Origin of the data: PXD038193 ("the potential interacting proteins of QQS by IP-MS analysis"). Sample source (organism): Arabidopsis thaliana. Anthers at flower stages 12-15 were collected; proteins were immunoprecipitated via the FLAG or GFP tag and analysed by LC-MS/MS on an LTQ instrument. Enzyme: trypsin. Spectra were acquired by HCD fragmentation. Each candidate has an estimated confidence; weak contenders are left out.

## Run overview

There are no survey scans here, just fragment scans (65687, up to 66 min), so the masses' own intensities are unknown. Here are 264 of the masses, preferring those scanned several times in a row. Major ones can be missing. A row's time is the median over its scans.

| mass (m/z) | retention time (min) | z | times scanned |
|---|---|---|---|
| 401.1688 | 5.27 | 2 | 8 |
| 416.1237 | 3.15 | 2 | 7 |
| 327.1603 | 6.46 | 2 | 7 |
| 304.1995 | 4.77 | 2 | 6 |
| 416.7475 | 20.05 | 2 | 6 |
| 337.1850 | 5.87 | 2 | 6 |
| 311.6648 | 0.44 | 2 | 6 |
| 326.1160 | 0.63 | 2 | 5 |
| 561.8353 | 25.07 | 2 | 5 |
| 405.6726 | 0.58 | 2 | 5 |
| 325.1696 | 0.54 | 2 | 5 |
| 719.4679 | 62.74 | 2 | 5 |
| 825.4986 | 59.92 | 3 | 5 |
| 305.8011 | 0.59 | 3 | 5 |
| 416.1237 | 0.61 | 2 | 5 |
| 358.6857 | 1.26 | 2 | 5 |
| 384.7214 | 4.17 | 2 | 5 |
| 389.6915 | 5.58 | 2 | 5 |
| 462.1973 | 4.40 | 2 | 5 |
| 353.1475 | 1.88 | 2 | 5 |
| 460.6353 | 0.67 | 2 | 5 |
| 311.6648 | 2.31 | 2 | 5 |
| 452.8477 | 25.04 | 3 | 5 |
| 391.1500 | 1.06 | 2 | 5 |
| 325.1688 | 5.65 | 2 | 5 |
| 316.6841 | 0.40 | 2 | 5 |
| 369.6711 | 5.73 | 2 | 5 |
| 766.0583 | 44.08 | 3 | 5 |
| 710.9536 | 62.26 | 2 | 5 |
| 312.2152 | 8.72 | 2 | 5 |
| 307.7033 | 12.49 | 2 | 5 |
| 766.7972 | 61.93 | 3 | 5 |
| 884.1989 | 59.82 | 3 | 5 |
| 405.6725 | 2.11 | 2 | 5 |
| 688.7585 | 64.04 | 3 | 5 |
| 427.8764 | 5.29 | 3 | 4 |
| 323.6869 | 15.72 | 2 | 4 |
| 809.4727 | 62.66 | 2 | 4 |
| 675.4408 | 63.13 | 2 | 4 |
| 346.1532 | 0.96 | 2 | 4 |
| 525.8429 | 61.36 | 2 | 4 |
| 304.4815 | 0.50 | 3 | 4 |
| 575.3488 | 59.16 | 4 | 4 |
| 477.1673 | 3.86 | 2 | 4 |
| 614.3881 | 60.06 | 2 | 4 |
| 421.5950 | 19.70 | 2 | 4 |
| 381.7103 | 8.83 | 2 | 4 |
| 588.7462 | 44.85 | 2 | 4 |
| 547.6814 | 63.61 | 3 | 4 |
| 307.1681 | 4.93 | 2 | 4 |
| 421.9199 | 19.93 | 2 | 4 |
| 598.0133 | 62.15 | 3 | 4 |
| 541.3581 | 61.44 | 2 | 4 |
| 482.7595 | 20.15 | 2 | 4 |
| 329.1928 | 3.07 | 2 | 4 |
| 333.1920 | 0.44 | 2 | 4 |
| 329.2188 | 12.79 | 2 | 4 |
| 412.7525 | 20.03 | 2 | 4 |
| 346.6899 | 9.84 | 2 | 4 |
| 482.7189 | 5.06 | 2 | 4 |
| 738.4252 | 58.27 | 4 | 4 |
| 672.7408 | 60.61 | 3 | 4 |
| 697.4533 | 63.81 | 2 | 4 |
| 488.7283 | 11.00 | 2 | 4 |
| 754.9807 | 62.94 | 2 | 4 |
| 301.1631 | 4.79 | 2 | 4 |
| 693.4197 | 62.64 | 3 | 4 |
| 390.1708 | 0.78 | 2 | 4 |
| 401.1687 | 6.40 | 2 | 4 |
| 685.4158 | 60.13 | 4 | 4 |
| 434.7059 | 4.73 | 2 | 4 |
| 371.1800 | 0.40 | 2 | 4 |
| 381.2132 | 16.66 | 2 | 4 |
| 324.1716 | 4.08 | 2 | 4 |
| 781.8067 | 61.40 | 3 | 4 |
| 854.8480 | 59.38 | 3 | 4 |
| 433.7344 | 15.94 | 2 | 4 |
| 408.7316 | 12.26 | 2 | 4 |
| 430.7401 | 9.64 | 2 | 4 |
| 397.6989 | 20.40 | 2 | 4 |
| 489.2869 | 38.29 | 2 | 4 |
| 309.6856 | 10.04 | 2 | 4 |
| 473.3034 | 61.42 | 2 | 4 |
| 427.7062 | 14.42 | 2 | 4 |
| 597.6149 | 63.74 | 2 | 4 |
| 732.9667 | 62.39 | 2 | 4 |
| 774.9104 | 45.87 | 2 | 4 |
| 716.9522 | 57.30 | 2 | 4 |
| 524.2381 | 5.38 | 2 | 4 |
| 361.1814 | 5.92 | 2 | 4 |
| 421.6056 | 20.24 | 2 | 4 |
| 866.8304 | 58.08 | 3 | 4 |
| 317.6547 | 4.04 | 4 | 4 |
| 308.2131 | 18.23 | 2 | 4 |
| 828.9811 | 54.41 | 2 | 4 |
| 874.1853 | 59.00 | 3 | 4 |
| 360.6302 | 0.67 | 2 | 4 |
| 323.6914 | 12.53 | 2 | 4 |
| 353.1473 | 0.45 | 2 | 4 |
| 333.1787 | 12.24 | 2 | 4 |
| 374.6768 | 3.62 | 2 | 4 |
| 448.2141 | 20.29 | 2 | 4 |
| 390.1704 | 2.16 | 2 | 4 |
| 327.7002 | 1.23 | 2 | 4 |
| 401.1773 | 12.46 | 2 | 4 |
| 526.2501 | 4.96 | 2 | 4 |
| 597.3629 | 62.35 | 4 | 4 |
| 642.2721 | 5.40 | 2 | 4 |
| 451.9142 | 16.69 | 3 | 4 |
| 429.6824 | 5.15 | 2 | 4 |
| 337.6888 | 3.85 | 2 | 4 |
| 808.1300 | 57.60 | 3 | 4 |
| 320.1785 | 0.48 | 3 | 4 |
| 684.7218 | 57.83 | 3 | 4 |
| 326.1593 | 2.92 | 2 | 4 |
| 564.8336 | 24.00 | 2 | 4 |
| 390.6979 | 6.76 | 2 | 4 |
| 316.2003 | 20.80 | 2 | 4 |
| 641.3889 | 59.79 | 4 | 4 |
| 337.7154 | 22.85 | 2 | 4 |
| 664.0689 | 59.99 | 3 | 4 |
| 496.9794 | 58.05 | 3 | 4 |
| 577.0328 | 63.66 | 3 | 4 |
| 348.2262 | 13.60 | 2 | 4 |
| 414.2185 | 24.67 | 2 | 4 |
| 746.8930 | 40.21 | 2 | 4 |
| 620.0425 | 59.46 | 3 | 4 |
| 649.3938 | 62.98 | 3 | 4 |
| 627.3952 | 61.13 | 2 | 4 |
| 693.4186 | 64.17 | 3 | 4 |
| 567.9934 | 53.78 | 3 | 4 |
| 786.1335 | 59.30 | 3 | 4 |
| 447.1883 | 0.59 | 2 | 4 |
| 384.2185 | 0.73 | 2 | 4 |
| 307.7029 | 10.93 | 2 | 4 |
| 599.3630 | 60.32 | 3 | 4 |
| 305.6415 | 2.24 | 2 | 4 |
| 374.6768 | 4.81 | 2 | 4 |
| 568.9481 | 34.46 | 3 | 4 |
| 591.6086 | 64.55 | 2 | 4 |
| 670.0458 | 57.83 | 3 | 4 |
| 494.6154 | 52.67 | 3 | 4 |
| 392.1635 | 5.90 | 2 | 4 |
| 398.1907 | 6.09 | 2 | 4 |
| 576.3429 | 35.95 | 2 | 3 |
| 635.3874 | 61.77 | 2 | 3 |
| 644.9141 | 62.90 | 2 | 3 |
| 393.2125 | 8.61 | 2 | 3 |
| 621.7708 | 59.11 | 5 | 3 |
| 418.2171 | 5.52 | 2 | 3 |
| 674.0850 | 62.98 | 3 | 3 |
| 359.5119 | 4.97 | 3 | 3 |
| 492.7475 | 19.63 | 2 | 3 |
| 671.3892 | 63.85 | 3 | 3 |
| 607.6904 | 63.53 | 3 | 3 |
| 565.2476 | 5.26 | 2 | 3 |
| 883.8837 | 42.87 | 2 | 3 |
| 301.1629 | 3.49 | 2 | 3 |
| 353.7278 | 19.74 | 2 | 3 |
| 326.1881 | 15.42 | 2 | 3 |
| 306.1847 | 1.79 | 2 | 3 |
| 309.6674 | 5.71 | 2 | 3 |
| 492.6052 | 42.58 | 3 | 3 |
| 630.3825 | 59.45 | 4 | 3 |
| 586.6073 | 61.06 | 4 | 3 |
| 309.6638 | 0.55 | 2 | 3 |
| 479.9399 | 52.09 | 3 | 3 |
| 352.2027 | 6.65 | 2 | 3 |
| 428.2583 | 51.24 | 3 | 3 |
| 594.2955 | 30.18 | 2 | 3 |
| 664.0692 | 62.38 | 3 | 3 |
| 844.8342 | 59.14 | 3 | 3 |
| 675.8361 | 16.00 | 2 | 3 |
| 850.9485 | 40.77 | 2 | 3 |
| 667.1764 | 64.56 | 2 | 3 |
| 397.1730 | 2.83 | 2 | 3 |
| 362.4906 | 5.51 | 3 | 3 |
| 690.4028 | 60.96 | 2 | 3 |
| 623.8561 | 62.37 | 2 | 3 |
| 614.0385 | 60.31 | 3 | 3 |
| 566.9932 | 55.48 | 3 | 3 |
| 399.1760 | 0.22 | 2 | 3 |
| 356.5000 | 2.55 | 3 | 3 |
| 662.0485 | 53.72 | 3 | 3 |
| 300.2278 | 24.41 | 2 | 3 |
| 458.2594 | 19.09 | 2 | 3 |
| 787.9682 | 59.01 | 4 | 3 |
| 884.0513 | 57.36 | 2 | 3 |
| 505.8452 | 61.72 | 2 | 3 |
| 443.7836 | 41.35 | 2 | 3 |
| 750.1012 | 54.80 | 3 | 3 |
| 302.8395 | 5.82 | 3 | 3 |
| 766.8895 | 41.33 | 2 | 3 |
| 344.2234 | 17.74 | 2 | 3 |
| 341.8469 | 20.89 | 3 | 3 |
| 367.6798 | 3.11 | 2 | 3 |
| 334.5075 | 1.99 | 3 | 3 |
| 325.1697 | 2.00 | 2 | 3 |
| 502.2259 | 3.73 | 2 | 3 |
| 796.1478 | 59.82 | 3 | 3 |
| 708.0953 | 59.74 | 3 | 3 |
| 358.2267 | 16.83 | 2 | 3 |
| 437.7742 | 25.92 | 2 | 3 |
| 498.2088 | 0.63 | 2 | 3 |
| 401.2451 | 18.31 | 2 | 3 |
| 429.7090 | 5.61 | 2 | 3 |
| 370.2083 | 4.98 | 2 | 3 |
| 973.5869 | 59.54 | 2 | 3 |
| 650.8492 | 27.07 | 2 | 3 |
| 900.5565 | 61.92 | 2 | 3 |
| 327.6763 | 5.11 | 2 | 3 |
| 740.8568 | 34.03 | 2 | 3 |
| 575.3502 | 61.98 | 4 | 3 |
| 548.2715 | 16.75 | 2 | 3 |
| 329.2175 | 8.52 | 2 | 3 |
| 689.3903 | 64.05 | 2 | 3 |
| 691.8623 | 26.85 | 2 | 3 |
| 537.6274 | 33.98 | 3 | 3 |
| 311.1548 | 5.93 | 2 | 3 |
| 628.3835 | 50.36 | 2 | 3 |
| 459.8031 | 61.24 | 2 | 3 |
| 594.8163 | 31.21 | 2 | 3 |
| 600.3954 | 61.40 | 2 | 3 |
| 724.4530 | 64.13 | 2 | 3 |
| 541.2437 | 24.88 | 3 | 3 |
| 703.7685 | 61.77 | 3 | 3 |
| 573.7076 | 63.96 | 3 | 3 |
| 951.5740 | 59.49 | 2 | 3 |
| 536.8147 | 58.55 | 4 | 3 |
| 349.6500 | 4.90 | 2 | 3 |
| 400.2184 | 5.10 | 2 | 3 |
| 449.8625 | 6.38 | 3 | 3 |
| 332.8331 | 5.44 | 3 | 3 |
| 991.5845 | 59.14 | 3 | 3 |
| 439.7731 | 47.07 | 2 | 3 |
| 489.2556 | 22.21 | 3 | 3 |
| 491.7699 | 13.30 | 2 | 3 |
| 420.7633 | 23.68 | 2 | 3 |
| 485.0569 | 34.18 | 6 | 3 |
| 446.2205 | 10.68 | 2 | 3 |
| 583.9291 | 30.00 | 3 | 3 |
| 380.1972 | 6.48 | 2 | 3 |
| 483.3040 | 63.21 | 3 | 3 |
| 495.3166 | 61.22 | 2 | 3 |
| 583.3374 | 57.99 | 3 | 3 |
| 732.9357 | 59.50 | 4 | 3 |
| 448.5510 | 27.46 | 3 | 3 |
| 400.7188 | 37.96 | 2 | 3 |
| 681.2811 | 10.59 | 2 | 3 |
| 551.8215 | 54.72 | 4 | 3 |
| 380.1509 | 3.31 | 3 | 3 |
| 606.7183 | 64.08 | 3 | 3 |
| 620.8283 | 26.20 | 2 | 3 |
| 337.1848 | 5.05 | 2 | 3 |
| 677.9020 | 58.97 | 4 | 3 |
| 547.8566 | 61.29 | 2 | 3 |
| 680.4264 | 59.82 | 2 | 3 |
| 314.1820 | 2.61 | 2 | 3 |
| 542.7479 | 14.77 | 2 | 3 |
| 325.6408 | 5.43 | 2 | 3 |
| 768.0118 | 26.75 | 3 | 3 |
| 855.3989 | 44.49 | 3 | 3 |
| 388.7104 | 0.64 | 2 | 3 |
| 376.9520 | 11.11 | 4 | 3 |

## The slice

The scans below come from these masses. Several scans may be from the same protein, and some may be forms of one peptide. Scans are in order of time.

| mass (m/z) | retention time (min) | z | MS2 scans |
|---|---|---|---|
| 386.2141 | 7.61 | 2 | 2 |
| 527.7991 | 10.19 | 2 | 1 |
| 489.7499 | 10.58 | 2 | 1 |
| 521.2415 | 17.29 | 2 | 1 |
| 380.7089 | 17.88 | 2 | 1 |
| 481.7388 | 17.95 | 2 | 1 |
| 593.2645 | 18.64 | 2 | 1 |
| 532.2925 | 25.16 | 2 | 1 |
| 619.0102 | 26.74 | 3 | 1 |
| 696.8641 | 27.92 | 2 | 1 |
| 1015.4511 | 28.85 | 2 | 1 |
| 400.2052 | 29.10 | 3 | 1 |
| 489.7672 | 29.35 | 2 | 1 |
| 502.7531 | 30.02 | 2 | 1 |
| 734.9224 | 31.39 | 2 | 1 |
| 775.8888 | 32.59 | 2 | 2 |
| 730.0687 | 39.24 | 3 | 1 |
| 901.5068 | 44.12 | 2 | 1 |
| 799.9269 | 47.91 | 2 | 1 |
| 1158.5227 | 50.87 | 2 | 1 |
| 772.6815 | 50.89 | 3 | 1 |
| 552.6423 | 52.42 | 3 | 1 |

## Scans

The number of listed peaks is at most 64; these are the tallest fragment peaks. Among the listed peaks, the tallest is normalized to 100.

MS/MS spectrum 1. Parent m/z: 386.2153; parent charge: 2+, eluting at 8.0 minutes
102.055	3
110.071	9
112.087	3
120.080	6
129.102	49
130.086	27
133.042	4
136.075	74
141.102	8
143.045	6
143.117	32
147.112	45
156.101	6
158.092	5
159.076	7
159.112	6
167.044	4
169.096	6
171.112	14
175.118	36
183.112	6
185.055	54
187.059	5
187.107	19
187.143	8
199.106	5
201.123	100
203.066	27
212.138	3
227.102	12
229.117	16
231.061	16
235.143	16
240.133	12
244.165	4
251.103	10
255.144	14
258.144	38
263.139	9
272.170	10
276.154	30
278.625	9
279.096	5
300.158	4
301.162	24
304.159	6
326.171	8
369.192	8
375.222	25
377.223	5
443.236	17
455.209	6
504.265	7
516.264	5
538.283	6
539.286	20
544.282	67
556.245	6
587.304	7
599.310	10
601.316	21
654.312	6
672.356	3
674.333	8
Rank 1: VAPEVEK
Match probability: 0.99
From: hypothetical protein (AT9943_LOCUS613, A0A7G2DV64)
Matched peaks: 129.102 -> y1-H2O, 147.112 -> y1, 258.144 -> y2-H2O, 143.117 -> a2, 276.154 -> y2, 130.086 -> y1-NH3, 375.222 -> y3, 301.162 -> y5^2, 601.316 -> y5, 171.112 -> b2, 326.171 -> int PEV, 504.265 -> y4, 455.209 -> int PEVE, 672.356 -> y6, 102.055 -> immonium E

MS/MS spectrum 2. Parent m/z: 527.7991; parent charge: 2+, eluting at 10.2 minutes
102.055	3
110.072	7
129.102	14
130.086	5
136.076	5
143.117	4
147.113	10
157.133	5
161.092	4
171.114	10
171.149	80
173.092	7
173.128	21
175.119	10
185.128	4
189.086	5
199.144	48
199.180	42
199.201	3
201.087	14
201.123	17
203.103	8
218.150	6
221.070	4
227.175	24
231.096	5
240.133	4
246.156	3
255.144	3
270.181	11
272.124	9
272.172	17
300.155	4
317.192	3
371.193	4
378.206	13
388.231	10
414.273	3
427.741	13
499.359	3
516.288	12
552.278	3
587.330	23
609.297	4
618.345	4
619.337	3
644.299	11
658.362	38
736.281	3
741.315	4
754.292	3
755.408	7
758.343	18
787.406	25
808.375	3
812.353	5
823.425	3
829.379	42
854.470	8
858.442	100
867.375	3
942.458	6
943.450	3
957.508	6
Rank 1: unassigned

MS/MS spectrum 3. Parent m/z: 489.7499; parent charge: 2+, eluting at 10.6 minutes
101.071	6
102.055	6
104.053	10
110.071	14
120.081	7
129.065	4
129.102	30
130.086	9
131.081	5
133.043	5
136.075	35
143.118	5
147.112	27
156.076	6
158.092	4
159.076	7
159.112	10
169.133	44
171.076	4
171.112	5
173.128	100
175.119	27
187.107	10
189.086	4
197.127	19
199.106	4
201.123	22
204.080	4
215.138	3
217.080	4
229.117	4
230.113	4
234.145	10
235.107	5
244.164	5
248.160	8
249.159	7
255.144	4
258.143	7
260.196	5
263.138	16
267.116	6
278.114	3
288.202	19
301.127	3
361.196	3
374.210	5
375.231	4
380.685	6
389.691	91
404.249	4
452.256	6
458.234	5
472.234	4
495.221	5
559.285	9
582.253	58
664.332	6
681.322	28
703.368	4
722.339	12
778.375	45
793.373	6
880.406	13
Rank 1: SLPVSC(cam)TSK
Match probability: 0.99
From: Pectin acetylesterase 7 (PAE7, Q940J8)
Matched peaks: 173.128 -> a2, 389.691 -> y7^2, 582.253 -> y5, 778.375 -> y7, 169.133 -> int PV-CO, 129.102 -> y1-H2O, 681.322 -> y6, 147.112 -> y1, 201.123 -> b2, 197.127 -> int PV, 187.107 -> int VS, 234.145 -> y2, 159.112 -> int VS-CO, 130.086 -> y1-NH3, 380.685 -> y7-H2O^2, 495.221 -> y4, 133.043 -> immonium C(cam), 171.076 -> int TS-H2O, 189.086 -> int TS

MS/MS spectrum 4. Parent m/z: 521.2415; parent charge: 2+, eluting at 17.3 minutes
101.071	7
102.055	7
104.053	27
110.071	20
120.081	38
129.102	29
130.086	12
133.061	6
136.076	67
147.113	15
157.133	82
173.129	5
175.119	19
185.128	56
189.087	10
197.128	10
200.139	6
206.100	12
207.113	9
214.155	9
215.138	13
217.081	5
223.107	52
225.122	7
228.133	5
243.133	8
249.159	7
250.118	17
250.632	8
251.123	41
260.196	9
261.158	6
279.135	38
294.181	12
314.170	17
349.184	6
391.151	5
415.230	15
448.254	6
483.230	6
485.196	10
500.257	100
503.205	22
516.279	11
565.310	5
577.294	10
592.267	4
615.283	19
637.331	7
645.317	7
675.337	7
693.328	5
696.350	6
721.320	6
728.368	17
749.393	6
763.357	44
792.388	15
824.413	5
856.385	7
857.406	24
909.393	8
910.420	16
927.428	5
Rank 1: MFGEEVSSR
Match probability: 0.90
From: Red chlorophyll catabolite reductase, chloroplastic (RCCR, Q8LDU4)
Matched peaks: 763.357 -> y7, 251.123 -> a2, 120.081 -> immonium F, 104.053 -> immonium M, 175.119 -> y1, 910.420 -> y8, 577.294 -> y5, 102.055 -> immonium E, 448.254 -> y4, 349.184 -> y3
Probably co-isolated: SYFETPNGK (2+, m/z 521.75): 147.113 -> y1, 415.230 -> y4, 516.279 -> y5, 645.317 -> y6, 792.388 -> y7

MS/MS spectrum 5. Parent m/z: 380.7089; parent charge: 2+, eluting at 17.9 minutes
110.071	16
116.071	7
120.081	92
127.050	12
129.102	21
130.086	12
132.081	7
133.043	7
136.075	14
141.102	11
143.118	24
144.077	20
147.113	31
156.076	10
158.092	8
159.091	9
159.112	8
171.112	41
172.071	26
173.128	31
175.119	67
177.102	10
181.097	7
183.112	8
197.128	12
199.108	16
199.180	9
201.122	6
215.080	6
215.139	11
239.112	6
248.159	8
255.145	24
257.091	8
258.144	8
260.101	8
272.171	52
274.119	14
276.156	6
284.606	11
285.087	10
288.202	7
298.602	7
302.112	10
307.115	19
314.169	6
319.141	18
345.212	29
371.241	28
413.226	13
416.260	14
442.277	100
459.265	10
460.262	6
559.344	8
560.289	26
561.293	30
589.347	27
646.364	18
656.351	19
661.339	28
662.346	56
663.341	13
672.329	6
Rank 1: NGFAVPR
Match probability: 0.99
From: hypothetical protein (AT9943_LOCUS613, A0A7G2DV64)
Matched peaks: 442.277 -> y4, 120.081 -> immonium F, 175.119 -> y1, 272.171 -> y2, 171.112 -> int AV, 371.241 -> y3, 589.347 -> y5, 172.071 -> b2, 143.118 -> int AV-CO, 255.145 -> y2-NH3, 144.077 -> a2, 319.141 -> b3, 646.364 -> y6, 197.128 -> int VP, 302.112 -> b3-NH3, 158.092 -> y1-NH3

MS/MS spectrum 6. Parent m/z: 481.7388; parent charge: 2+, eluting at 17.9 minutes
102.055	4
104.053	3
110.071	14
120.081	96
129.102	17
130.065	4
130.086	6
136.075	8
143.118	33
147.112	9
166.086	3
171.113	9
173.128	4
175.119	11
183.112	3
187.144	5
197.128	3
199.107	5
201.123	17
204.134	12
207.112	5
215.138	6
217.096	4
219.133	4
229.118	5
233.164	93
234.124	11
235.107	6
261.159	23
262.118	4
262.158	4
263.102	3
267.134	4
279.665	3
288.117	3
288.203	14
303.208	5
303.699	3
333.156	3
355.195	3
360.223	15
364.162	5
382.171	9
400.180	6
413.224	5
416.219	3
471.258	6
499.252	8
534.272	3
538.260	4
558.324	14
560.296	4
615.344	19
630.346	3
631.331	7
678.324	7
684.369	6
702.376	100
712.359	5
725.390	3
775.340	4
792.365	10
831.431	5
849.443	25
Rank 1: GINGSMDLR
Match probability: 0.75
From: Photosystem II 10 kDa polypeptide, chloroplastic (PSBR, P27202), if the peptide is right
Matched peaks: 143.118 -> a2, 288.203 -> y2, 175.119 -> y1, 792.365 -> y7, 171.113 -> b2, 678.324 -> y6, 775.340 -> y7-NH3, 104.053 -> immonium M, 534.272 -> y4

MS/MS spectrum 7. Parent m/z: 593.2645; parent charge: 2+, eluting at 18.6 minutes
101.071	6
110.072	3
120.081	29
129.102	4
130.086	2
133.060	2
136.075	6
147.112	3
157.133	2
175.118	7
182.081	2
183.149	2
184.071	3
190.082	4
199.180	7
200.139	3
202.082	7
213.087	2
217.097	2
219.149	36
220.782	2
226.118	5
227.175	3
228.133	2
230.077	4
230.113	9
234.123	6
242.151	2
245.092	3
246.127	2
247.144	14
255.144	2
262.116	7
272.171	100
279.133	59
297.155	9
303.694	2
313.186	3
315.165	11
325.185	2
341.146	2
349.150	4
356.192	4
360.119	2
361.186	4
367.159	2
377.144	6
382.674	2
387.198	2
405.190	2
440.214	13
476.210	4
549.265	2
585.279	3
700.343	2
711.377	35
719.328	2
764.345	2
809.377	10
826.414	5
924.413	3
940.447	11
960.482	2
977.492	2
Rank 1: NFDPYSDTAR
Match probability: 0.35
Matched peaks: 120.081 -> immonium F, 809.377 -> y7, 262.116 -> b2, 175.118 -> y1, 136.075 -> immonium Y, 377.144 -> b3, 234.123 -> a2, 349.150 -> a3, 245.092 -> b2-NH3, 924.413 -> y8, 405.190 -> y7^2, 360.119 -> b3-NH3, 549.265 -> y5

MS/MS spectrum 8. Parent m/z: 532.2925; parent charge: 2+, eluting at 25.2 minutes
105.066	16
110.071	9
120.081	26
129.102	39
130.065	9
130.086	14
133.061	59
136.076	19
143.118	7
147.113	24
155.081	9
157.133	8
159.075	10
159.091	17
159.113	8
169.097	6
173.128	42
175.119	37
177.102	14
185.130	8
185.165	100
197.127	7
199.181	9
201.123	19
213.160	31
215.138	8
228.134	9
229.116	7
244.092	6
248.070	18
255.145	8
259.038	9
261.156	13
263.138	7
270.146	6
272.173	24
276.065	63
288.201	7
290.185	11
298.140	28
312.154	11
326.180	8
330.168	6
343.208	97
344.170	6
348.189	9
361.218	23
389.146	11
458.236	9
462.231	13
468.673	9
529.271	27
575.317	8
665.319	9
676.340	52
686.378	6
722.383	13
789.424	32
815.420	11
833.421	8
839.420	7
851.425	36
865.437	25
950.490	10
Rank 1: IVEFLNSNK
Match probability: 0.99
From: Protein disulfide isomerase-like 1-6 (PDIL1-6, Q66GQ3)
Matched peaks: 185.165 -> a2, 129.102 -> y1-H2O, 851.425 -> y7, 213.160 -> b2, 120.081 -> immonium F, 147.113 -> y1, 130.086 -> y1-NH3, 722.383 -> y6, 462.231 -> y4, 261.156 -> y2, 950.490 -> y8, 348.189 -> y3, 575.317 -> y5, 833.421 -> y7-H2O

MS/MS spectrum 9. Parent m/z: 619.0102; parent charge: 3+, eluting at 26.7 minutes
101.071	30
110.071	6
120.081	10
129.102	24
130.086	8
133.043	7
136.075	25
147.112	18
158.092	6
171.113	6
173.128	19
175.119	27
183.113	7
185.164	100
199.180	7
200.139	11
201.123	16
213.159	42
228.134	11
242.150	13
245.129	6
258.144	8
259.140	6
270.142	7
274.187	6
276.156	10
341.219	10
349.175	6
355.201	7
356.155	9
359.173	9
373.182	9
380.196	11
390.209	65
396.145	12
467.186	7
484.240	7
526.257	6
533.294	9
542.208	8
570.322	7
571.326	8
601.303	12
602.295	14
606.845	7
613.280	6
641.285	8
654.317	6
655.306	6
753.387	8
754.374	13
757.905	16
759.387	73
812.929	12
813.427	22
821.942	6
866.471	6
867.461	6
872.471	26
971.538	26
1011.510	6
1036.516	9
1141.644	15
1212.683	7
Rank 1: VLQGSGTAGIVLPEKEEK
Match probability: 0.99
From: hypothetical protein (AT9943_LOCUS613, A0A7G2DV64)
Matched peaks: 185.164 -> a2, 759.387 -> y6, 213.159 -> b2, 101.071 -> immonium Q, 872.471 -> y7, 971.538 -> y8, 129.102 -> y1-H2O, 813.427 -> y16-NH3^2, 147.112 -> y1, 757.905 -> y15^2, 1141.644 -> y10, 242.150 -> int LQ, 754.374 -> b9-NH3, 812.929 -> y16-H2O^2, 380.196 -> y6^2, 276.156 -> y2, 341.219 -> b3, 533.294 -> y4, 571.326 -> y10^2, 753.387 -> b9-H2O, 130.086 -> y1-NH3, 258.144 -> y2-H2O, 606.845 -> y11^2, 484.240 -> int PEKE, 1212.683 -> y11, 821.942 -> y16^2, 867.461 -> b10-NH3, 613.280 -> int PEKEE, 866.471 -> b10-H2O, 171.113 -> int GI

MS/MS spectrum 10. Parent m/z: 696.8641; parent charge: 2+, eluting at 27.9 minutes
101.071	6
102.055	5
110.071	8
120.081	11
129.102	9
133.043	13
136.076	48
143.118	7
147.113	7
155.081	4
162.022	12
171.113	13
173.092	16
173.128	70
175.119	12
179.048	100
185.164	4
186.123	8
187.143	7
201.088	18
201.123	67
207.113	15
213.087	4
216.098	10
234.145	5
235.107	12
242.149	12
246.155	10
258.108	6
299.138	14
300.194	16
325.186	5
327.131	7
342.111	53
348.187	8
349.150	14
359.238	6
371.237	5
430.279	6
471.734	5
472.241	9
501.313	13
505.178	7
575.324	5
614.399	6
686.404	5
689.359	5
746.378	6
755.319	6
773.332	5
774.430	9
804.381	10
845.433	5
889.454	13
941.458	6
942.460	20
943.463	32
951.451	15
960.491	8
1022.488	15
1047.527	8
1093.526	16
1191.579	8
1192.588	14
Rank 1: TVVAAFDNNLNSK
Match probability: 0.90
From: Protein disulfide isomerase-like 1-6 (PDIL1-6, Q66GQ3) (or a close relative)
Matched peaks: 173.128 -> a2, 201.123 -> b2, 300.194 -> b3, 1093.526 -> y10, 951.451 -> y8, 1022.488 -> y9, 1192.588 -> y11, 242.149 -> int VAA, 120.081 -> immonium F, 804.381 -> y7, 129.102 -> y1-H2O, 348.187 -> y3, 147.113 -> y1, 689.359 -> y6, 234.145 -> y2

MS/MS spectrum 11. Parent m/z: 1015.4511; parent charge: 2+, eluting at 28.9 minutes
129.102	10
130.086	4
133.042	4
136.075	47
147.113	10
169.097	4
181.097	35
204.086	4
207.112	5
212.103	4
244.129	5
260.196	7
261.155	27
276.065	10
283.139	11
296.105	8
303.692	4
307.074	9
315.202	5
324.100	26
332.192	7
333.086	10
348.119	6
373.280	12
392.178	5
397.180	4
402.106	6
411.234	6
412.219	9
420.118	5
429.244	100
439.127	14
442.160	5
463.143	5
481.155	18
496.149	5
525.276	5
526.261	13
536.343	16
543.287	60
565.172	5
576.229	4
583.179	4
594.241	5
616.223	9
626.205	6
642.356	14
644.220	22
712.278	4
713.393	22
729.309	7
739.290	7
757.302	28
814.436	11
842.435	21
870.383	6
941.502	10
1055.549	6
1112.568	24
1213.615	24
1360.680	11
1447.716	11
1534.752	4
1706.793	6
Rank 1: YC(cam)DGSSFTGNVEAVNPANK
Match probability: 0.99
From: Pectin acetylesterase 7 (PAE7, Q940J8)
Matched peaks: 429.244 -> y4, 543.287 -> y5, 136.075 -> immonium Y, 261.155 -> y2, 324.100 -> b2, 1112.568 -> y11, 1213.615 -> y12, 713.393 -> y7, 842.435 -> y8, 439.127 -> b3, 642.356 -> y6, 526.261 -> y5-NH3, 283.139 -> int NPA, 1360.680 -> y13, 1447.716 -> y14, 333.086 -> int C(cam)DG, 129.102 -> y1-H2O, 276.065 -> int C(cam)D, 147.113 -> y1, 941.502 -> y9, 412.219 -> y4-NH3, 296.105 -> a2, 332.192 -> y3, 1055.549 -> y10, 1706.793 -> y17, 411.234 -> y4-H2O, 420.118 -> int C(cam)DGS, 496.149 -> b4, 244.129 -> y2-NH3, 565.172 -> b5-H2O, 212.103 -> int NP, 169.097 -> int PA, 1534.752 -> y15, 133.042 -> immonium C(cam), 583.179 -> b5, 130.086 -> y1-NH3, 397.180 -> int NPAN

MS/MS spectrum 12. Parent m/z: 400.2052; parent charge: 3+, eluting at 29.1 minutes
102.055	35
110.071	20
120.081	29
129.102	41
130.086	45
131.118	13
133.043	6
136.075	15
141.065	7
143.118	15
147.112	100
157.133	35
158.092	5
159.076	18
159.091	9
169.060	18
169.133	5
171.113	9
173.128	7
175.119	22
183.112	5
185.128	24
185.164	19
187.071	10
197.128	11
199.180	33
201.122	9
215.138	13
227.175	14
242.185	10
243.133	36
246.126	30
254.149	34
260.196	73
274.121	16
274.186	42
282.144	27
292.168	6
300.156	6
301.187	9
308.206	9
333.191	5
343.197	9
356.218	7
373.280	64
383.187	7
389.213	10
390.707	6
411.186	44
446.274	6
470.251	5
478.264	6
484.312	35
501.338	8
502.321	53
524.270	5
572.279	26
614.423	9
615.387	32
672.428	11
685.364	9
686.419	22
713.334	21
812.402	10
Rank 1: LC(cam)LVGADHWK
Match probability: 0.99
From: Protein transport protein SEC16A homolog (MAG5, Q9FGK9) (or a close relative)
Matched peaks: 147.112 -> y1, 130.086 -> y1-NH3, 129.102 -> y1-H2O, 246.126 -> a2, 713.334 -> y6, 110.071 -> immonium H, 274.121 -> b2, 812.402 -> y7, 159.091 -> immonium W, 133.043 -> immonium C(cam), 333.191 -> y2, 470.251 -> y3

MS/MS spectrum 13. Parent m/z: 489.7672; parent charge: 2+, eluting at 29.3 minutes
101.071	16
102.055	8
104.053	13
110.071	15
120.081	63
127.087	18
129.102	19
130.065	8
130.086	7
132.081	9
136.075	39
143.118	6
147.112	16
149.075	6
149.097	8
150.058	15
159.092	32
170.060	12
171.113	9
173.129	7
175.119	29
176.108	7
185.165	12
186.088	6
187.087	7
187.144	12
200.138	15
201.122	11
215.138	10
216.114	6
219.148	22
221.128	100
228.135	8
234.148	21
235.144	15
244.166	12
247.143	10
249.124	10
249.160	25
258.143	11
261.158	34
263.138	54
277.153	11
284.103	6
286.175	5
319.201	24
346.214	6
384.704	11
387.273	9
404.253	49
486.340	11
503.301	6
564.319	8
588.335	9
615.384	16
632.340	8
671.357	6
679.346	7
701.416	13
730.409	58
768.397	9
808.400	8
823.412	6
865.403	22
Rank 1: TFDEVVLR
Match probability: 0.99
From: Protein disulfide isomerase-like 1-6 (PDIL1-6, Q66GQ3)
Matched peaks: 221.128 -> a2, 120.081 -> immonium F, 730.409 -> y6, 175.119 -> y1, 615.384 -> y5, 486.340 -> y4, 249.124 -> b2, 387.273 -> y3, 102.055 -> immonium E

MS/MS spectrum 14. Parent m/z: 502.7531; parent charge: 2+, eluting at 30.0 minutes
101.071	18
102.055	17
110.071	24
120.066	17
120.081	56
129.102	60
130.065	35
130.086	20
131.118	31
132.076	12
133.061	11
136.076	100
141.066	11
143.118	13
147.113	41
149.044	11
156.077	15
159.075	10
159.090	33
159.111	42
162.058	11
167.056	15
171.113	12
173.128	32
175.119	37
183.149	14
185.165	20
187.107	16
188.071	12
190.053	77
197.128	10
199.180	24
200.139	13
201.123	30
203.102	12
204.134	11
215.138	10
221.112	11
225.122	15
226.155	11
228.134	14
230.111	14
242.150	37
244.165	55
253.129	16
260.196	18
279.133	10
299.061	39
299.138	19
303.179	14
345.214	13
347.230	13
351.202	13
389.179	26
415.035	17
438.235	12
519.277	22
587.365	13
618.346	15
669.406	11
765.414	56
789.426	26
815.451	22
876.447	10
Rank 1: (ac)-M(ox)ELDLTPK
Match probability: 0.99
From: hypothetical protein (AT9943_LOCUS613, A0A7G2DV64)
Matched peaks: 190.053 -> b1, 129.102 -> y1-H2O, 244.165 -> y2, 147.113 -> y1, 815.451 -> y7, 130.086 -> y1-NH3, 102.055 -> immonium E, 345.214 -> y3, 162.058 -> a1, 226.155 -> y2-H2O

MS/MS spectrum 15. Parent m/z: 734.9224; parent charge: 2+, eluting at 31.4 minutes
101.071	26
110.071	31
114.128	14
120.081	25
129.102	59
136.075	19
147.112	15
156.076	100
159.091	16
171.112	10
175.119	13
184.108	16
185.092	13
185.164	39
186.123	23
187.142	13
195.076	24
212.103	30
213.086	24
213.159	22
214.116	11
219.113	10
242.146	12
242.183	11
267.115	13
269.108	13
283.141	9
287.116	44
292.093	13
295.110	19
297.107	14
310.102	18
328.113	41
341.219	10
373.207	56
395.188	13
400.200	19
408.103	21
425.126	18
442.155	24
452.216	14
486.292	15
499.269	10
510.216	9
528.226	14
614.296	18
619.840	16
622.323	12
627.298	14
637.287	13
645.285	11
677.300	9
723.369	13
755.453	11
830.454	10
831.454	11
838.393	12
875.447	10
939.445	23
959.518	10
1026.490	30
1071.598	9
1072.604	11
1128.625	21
Relative to scan 9, this peptide measures about 386.18 Da lighter. Recurring here: scan 9's b2, b3 and y1. Moved by the same mass: that scan's y6 to 373.207 (y3 here), y7 to 486.292 (y4 here).
Rank 1: VLQGSGTAGIVLPEK
Match probability: 0.99
From: hypothetical protein (AT9943_LOCUS613, A0A7G2DV64)
Matched peaks: 129.102 -> y1-H2O, 373.207 -> y3, 185.164 -> a2, 101.071 -> immonium Q, 213.159 -> b2, 1128.625 -> y12, 619.840 -> y13-H2O^2, 486.292 -> y4, 147.112 -> y1, 1072.604 -> y11+i, 341.219 -> b3, 1071.598 -> y11

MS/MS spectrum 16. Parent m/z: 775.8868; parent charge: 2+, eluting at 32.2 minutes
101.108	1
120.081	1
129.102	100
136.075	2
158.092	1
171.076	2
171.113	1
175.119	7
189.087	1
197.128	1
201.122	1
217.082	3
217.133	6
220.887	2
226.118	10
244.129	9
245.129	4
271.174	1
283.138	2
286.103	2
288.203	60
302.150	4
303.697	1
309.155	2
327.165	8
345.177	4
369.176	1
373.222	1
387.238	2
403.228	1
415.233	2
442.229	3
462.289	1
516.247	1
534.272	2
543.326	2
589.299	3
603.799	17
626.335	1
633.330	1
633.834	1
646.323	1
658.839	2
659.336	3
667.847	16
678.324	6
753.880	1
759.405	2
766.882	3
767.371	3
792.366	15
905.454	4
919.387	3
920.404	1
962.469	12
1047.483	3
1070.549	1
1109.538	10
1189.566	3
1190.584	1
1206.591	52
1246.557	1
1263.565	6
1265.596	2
Rank 1: TDKPFGINGSMDLR
Match probability: 0.99
From: Photosystem II 10 kDa polypeptide, chloroplastic (PSBR, P27202)
Matched peaks: 288.203 -> y2, 1206.591 -> y11, 603.799 -> y11^2, 667.847 -> y12^2, 792.366 -> y7, 962.469 -> y9, 1109.538 -> y10, 244.129 -> int DK, 327.165 -> b3-H2O, 175.119 -> y1, 678.324 -> y6, 217.133 -> int PF-CO, 1263.565 -> b12, 345.177 -> b3, 245.129 -> int PF, 302.150 -> int PFG, 905.454 -> y8, 767.371 -> precursor-NH3^2, 217.082 -> b2, 589.299 -> b5, 442.229 -> b4, 659.336 -> y12-NH3^2, 1189.566 -> y11-NH3, 766.882 -> precursor-H2O^2, 759.405 -> b7, 415.233 -> int PFGI, 658.839 -> y12-H2O^2, 534.272 -> y4, 373.222 -> int KPF, 120.081 -> immonium F, 189.087 -> a2, 403.228 -> y3, 171.113 -> int GI, 158.092 -> y1-NH3, 646.323 -> b6, 271.174 -> y2-NH3, 101.108 -> immonium K

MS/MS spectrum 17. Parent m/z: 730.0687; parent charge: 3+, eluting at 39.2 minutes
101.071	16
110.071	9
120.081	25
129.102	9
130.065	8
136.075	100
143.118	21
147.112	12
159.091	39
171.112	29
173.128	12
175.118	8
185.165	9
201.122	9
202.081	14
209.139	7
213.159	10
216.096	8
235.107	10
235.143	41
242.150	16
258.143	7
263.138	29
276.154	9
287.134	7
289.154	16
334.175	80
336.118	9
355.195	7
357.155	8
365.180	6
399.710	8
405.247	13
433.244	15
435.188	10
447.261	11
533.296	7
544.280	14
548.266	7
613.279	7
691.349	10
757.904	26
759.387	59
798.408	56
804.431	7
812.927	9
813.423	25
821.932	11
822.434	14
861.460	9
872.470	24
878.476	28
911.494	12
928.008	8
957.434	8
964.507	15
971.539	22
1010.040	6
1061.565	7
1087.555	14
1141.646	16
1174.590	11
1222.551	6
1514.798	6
Against scan 9, the neutral mass is about 333.18 Da heavier. Shared peaks include that scan's y2, y4, y6, y7, y8, y10, y15^2 and y16^2.
Rank 1: VAYVLQGSGTAGIVLPEKEEK
Match probability: 0.99
From: hypothetical protein (AT9943_LOCUS613, A0A7G2DV64)
Matched peaks: 136.075 -> immonium Y, 334.175 -> b3, 759.387 -> y6, 235.143 -> int YV-CO, 263.138 -> int YV, 171.112 -> b2, 878.476 -> y17^2, 757.904 -> y15^2, 813.423 -> y16-NH3^2, 872.470 -> y7, 971.539 -> y8, 143.118 -> a2, 101.071 -> immonium Q, 1141.646 -> y10, 242.150 -> int LQ, 433.244 -> b4, 822.434 -> y16^2+i, 202.081 -> int GSG, 405.247 -> a4, 147.112 -> y1, 447.261 -> int AYVL, 821.932 -> y16^2, 213.159 -> int VL, 235.107 -> int AY, 812.927 -> y16-H2O^2, 185.165 -> int VL-CO, 276.154 -> y2, 129.102 -> y1-H2O, 928.008 -> y18^2, 355.195 -> int PEK, 287.134 -> int GTAG, 613.279 -> int PEKEE, 533.296 -> y4, 258.143 -> y2-H2O, 1514.798 -> y15

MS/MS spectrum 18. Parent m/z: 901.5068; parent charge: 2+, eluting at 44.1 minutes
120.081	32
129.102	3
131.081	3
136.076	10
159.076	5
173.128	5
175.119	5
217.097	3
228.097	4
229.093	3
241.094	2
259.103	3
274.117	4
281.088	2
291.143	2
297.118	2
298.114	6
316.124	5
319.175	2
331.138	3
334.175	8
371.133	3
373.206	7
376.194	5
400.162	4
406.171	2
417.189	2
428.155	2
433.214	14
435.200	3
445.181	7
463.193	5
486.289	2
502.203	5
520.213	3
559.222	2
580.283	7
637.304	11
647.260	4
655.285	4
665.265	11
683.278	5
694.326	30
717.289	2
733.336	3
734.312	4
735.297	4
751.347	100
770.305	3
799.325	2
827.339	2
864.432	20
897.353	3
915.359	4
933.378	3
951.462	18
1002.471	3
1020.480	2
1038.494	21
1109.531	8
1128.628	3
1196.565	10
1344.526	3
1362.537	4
Relative to scan 15, this peptide measures about 333.17 Da heavier. Recurring here: that scan's y3, y4 and y12.
Rank 1: VAYVLQGSGTAGIVLPEK
Match probability: 0.60
From: hypothetical protein (AT9943_LOCUS613, A0A7G2DV64), if the peptide is right
Matched peaks: 136.076 -> immonium Y, 334.175 -> b3, 373.206 -> y3, 1128.628 -> y12, 129.102 -> y1-H2O, 486.289 -> y4

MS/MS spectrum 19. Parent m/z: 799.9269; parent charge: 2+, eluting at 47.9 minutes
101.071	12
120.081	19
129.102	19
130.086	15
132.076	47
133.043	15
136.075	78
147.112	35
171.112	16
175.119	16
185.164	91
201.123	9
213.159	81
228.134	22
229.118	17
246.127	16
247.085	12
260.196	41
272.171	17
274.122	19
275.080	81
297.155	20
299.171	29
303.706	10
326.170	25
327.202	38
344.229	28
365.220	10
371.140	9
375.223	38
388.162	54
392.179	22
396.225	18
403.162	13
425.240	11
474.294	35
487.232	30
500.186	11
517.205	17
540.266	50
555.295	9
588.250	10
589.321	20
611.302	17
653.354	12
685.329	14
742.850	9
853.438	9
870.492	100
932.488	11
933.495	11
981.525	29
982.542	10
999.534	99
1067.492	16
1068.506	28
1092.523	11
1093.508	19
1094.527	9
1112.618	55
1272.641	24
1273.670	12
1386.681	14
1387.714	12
Rank 1: VLNC(cam)LEAPLDVDIK
Match probability: 0.99
From: hypothetical protein (AT9943_LOCUS613, A0A7G2DV64)
Matched peaks: 870.492 -> y8, 999.534 -> y9, 185.164 -> a2, 213.159 -> b2, 275.080 -> int NC(cam), 1112.618 -> y10, 388.162 -> int LNC(cam), 540.266 -> int PLDVD, 260.196 -> y2, 375.223 -> y3, 327.202 -> b3, 474.294 -> y4, 147.112 -> y1, 487.232 -> b4, 981.525 -> y9-H2O, 326.170 -> int PLD, 1272.641 -> y11, 228.134 -> int LN, 589.321 -> y5, 274.122 -> int C(cam)L, 129.102 -> y1-H2O, 517.205 -> int NC(cam)LE, 229.118 -> int LD, 246.127 -> int C(cam)L-CO, 133.043 -> immonium C(cam), 130.086 -> y1-NH3, 685.329 -> y12-NH3^2, 1386.681 -> y12, 403.162 -> int C(cam)LE, 653.354 -> int PLDVDI, 247.085 -> int NC(cam)-CO, 425.240 -> int PLDV, 201.123 -> int LD-CO

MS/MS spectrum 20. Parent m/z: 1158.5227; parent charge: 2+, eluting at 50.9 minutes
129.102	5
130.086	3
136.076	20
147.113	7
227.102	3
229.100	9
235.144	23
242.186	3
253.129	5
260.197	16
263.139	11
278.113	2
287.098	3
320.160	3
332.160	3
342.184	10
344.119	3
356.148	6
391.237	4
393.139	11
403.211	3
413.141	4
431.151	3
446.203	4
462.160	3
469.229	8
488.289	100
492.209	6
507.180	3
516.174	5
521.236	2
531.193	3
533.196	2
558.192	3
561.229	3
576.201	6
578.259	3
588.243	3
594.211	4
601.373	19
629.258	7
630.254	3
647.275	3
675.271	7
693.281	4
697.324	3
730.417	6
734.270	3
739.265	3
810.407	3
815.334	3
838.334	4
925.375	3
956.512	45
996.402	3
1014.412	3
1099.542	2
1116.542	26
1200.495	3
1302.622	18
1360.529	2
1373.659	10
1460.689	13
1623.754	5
Rank 1: VYGGDGGSYSAWC(cam)PEELPMLK
Match probability: 0.99
From: hypothetical protein (AT9943_LOCUS613, A0A7G2DV64)
Matched peaks: 488.289 -> y4, 956.512 -> y8, 1116.542 -> y9, 235.144 -> a2, 136.076 -> immonium Y, 601.373 -> y5, 1302.622 -> y10, 260.197 -> y2, 1460.689 -> y12, 393.139 -> int YGGD, 263.139 -> b2, 1373.659 -> y11, 342.184 -> int LPM, 229.100 -> int PM, 469.229 -> int PEEL, 675.271 -> b8-H2O, 147.113 -> y1, 730.417 -> y6, 492.209 -> b5, 129.102 -> y1-H2O, 1623.754 -> y13, 516.174 -> int C(cam)PEE, 391.237 -> y3, 693.281 -> b8, 838.334 -> b9-H2O, 996.402 -> b11-H2O, 130.086 -> y1-NH3, 320.160 -> b3, 1014.412 -> b11, 697.324 -> int PEELPM, 242.186 -> y2-H2O, 227.102 -> int PE, 287.098 -> int GGDG, 588.243 -> b7-H2O, 925.375 -> b10-H2O, 1200.495 -> b12, 278.113 -> int YGG, 1360.529 -> b13

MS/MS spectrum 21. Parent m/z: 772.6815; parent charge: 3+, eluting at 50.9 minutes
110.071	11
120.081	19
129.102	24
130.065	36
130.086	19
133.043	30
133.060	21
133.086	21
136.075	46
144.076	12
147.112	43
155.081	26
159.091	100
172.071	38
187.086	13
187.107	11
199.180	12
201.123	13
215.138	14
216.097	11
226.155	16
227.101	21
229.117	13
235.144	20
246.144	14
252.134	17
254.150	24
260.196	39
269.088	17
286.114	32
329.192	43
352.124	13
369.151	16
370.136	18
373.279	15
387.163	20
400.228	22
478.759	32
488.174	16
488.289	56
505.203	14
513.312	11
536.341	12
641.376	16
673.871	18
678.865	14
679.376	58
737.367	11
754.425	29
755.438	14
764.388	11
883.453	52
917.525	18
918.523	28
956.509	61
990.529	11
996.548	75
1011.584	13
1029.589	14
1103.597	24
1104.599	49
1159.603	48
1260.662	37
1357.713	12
Same neutral mass as scan 20, in a different charge state and at about the same time. The peaks in common include that scan's y1, y2, y4 and y8.
Rank 1: VYGGDGGSYSAWC(cam)PEELPMLK
Match probability: 0.60
From: hypothetical protein (AT9943_LOCUS613, A0A7G2DV64), if the peptide is right
Matched peaks: 159.091 -> immonium W, 956.509 -> y8, 488.289 -> y4, 136.075 -> immonium Y, 147.112 -> y1, 260.196 -> y2, 478.759 -> y8^2, 133.043 -> immonium C(cam), 129.102 -> y1-H2O, 235.144 -> a2, 130.086 -> y1-NH3
Probably co-isolated: VSPGVWYLQLAPGR (2+, m/z 771.93): 187.107 -> b2, 329.192 -> y3, 400.228 -> y4, 513.312 -> y5, 1103.597 -> y9

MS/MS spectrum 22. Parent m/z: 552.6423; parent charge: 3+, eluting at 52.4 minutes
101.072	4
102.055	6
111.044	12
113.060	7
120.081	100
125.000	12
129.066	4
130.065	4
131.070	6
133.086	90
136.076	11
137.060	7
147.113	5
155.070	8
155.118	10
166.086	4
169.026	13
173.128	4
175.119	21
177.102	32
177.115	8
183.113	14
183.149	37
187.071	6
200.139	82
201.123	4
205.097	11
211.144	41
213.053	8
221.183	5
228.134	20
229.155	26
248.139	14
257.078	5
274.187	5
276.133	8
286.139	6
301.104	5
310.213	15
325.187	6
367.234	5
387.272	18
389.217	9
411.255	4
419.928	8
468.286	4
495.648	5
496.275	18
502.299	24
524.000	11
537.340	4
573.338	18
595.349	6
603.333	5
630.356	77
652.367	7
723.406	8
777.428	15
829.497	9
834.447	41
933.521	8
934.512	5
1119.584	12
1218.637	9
Rank 1: NLPLVGEVGFGADLVR
Match probability: 0.99
From: hypothetical protein (AT9943_LOCUS613, A0A7G2DV64)
Matched peaks: 120.081 -> immonium F, 200.139 -> a2, 630.356 -> y6, 834.447 -> y8, 211.144 -> int LP, 183.149 -> int LP-CO, 177.102 -> int GF-CO, 502.299 -> y4, 175.119 -> y1, 228.134 -> b2, 387.272 -> y3, 573.338 -> y5, 496.275 -> int PLVGE, 310.213 -> int PLV, 777.428 -> y7, 1119.584 -> y11, 205.097 -> int GF, 389.217 -> y7^2, 1218.637 -> y12, 276.133 -> int FGA, 723.406 -> b7, 933.521 -> y9, 187.071 -> int GE, 595.349 -> int PLVGEV, 325.187 -> b3, 286.139 -> int VGE, 102.055 -> immonium E, 367.234 -> int PLVG, 274.187 -> y2, 101.072 -> int GA-CO, 129.066 -> int GA, 537.340 -> b5

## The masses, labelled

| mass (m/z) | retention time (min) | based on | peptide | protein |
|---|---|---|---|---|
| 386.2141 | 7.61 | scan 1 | VAPEVEK | hypothetical protein (A0A7G2DV64) |
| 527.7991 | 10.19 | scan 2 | no label | - |
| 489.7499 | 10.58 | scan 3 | SLPVSC(cam)TSK | PAE7 |
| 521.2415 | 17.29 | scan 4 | MFGEEVSSR | RCCR |
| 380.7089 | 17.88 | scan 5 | NGFAVPR | hypothetical protein (A0A7G2DV64) |
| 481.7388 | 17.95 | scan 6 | GINGSMDLR (uncertain) | PSBR, if the peptide is right |
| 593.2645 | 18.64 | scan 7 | NFDPYSDTAR (only a guess) | - |
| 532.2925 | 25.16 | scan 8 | IVEFLNSNK | PDIL1-6 |
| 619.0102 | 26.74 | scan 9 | VLQGSGTAGIVLPEKEEK | hypothetical protein (A0A7G2DV64) |
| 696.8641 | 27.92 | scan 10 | TVVAAFDNNLNSK | PDIL1-6 (or a close relative) |
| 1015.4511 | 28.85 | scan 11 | YC(cam)DGSSFTGNVEAVNPANK | PAE7 |
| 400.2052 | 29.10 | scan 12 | LC(cam)LVGADHWK | MAG5 (or a close relative) |
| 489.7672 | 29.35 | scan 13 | TFDEVVLR | PDIL1-6 |
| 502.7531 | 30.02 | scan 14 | (ac)-M(ox)ELDLTPK | hypothetical protein (A0A7G2DV64) |
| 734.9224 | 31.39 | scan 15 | VLQGSGTAGIVLPEK | hypothetical protein (A0A7G2DV64) |
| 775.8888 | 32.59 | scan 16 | TDKPFGINGSMDLR | PSBR |
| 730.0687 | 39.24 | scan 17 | VAYVLQGSGTAGIVLPEKEEK | hypothetical protein (A0A7G2DV64) |
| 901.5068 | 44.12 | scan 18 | VAYVLQGSGTAGIVLPEK (uncertain) | hypothetical protein (A0A7G2DV64), if the peptide is right |
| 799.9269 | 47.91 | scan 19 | VLNC(cam)LEAPLDVDIK | hypothetical protein (A0A7G2DV64) |
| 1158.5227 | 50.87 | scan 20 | VYGGDGGSYSAWC(cam)PEELPMLK | hypothetical protein (A0A7G2DV64) |
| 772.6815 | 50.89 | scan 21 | VYGGDGGSYSAWC(cam)PEELPMLK (uncertain) | hypothetical protein (A0A7G2DV64), if the peptide is right |
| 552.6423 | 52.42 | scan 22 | NLPLVGEVGFGADLVR | hypothetical protein (A0A7G2DV64) |

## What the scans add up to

- Scans 1, 5, 9, 14, 15, 17, 19, 20 and 22: 9 peptides of hypothetical protein (AT9943_LOCUS613, A0A7G2DV64). These scans cover residues 1-8, 13-33, 47-53, 60-80, 189-202, 214-229 and 333-339 of its 703 residues. Scans 18 and 21 may belong here too.
- Scans 3 and 11: 2 peptides of Pectin acetylesterase 7 (PAE7, Q940J8). These scans cover residues 120-138 and 231-239 of its 391 residues.
- Scans 8, 10 and 13: 3 peptides of Protein disulfide isomerase-like 1-6 (PDIL1-6, Q66GQ3). These scans cover residues 278-286, 365-377 and 425-432 of its 534 residues. 1 of the peptides could also come from a close relative.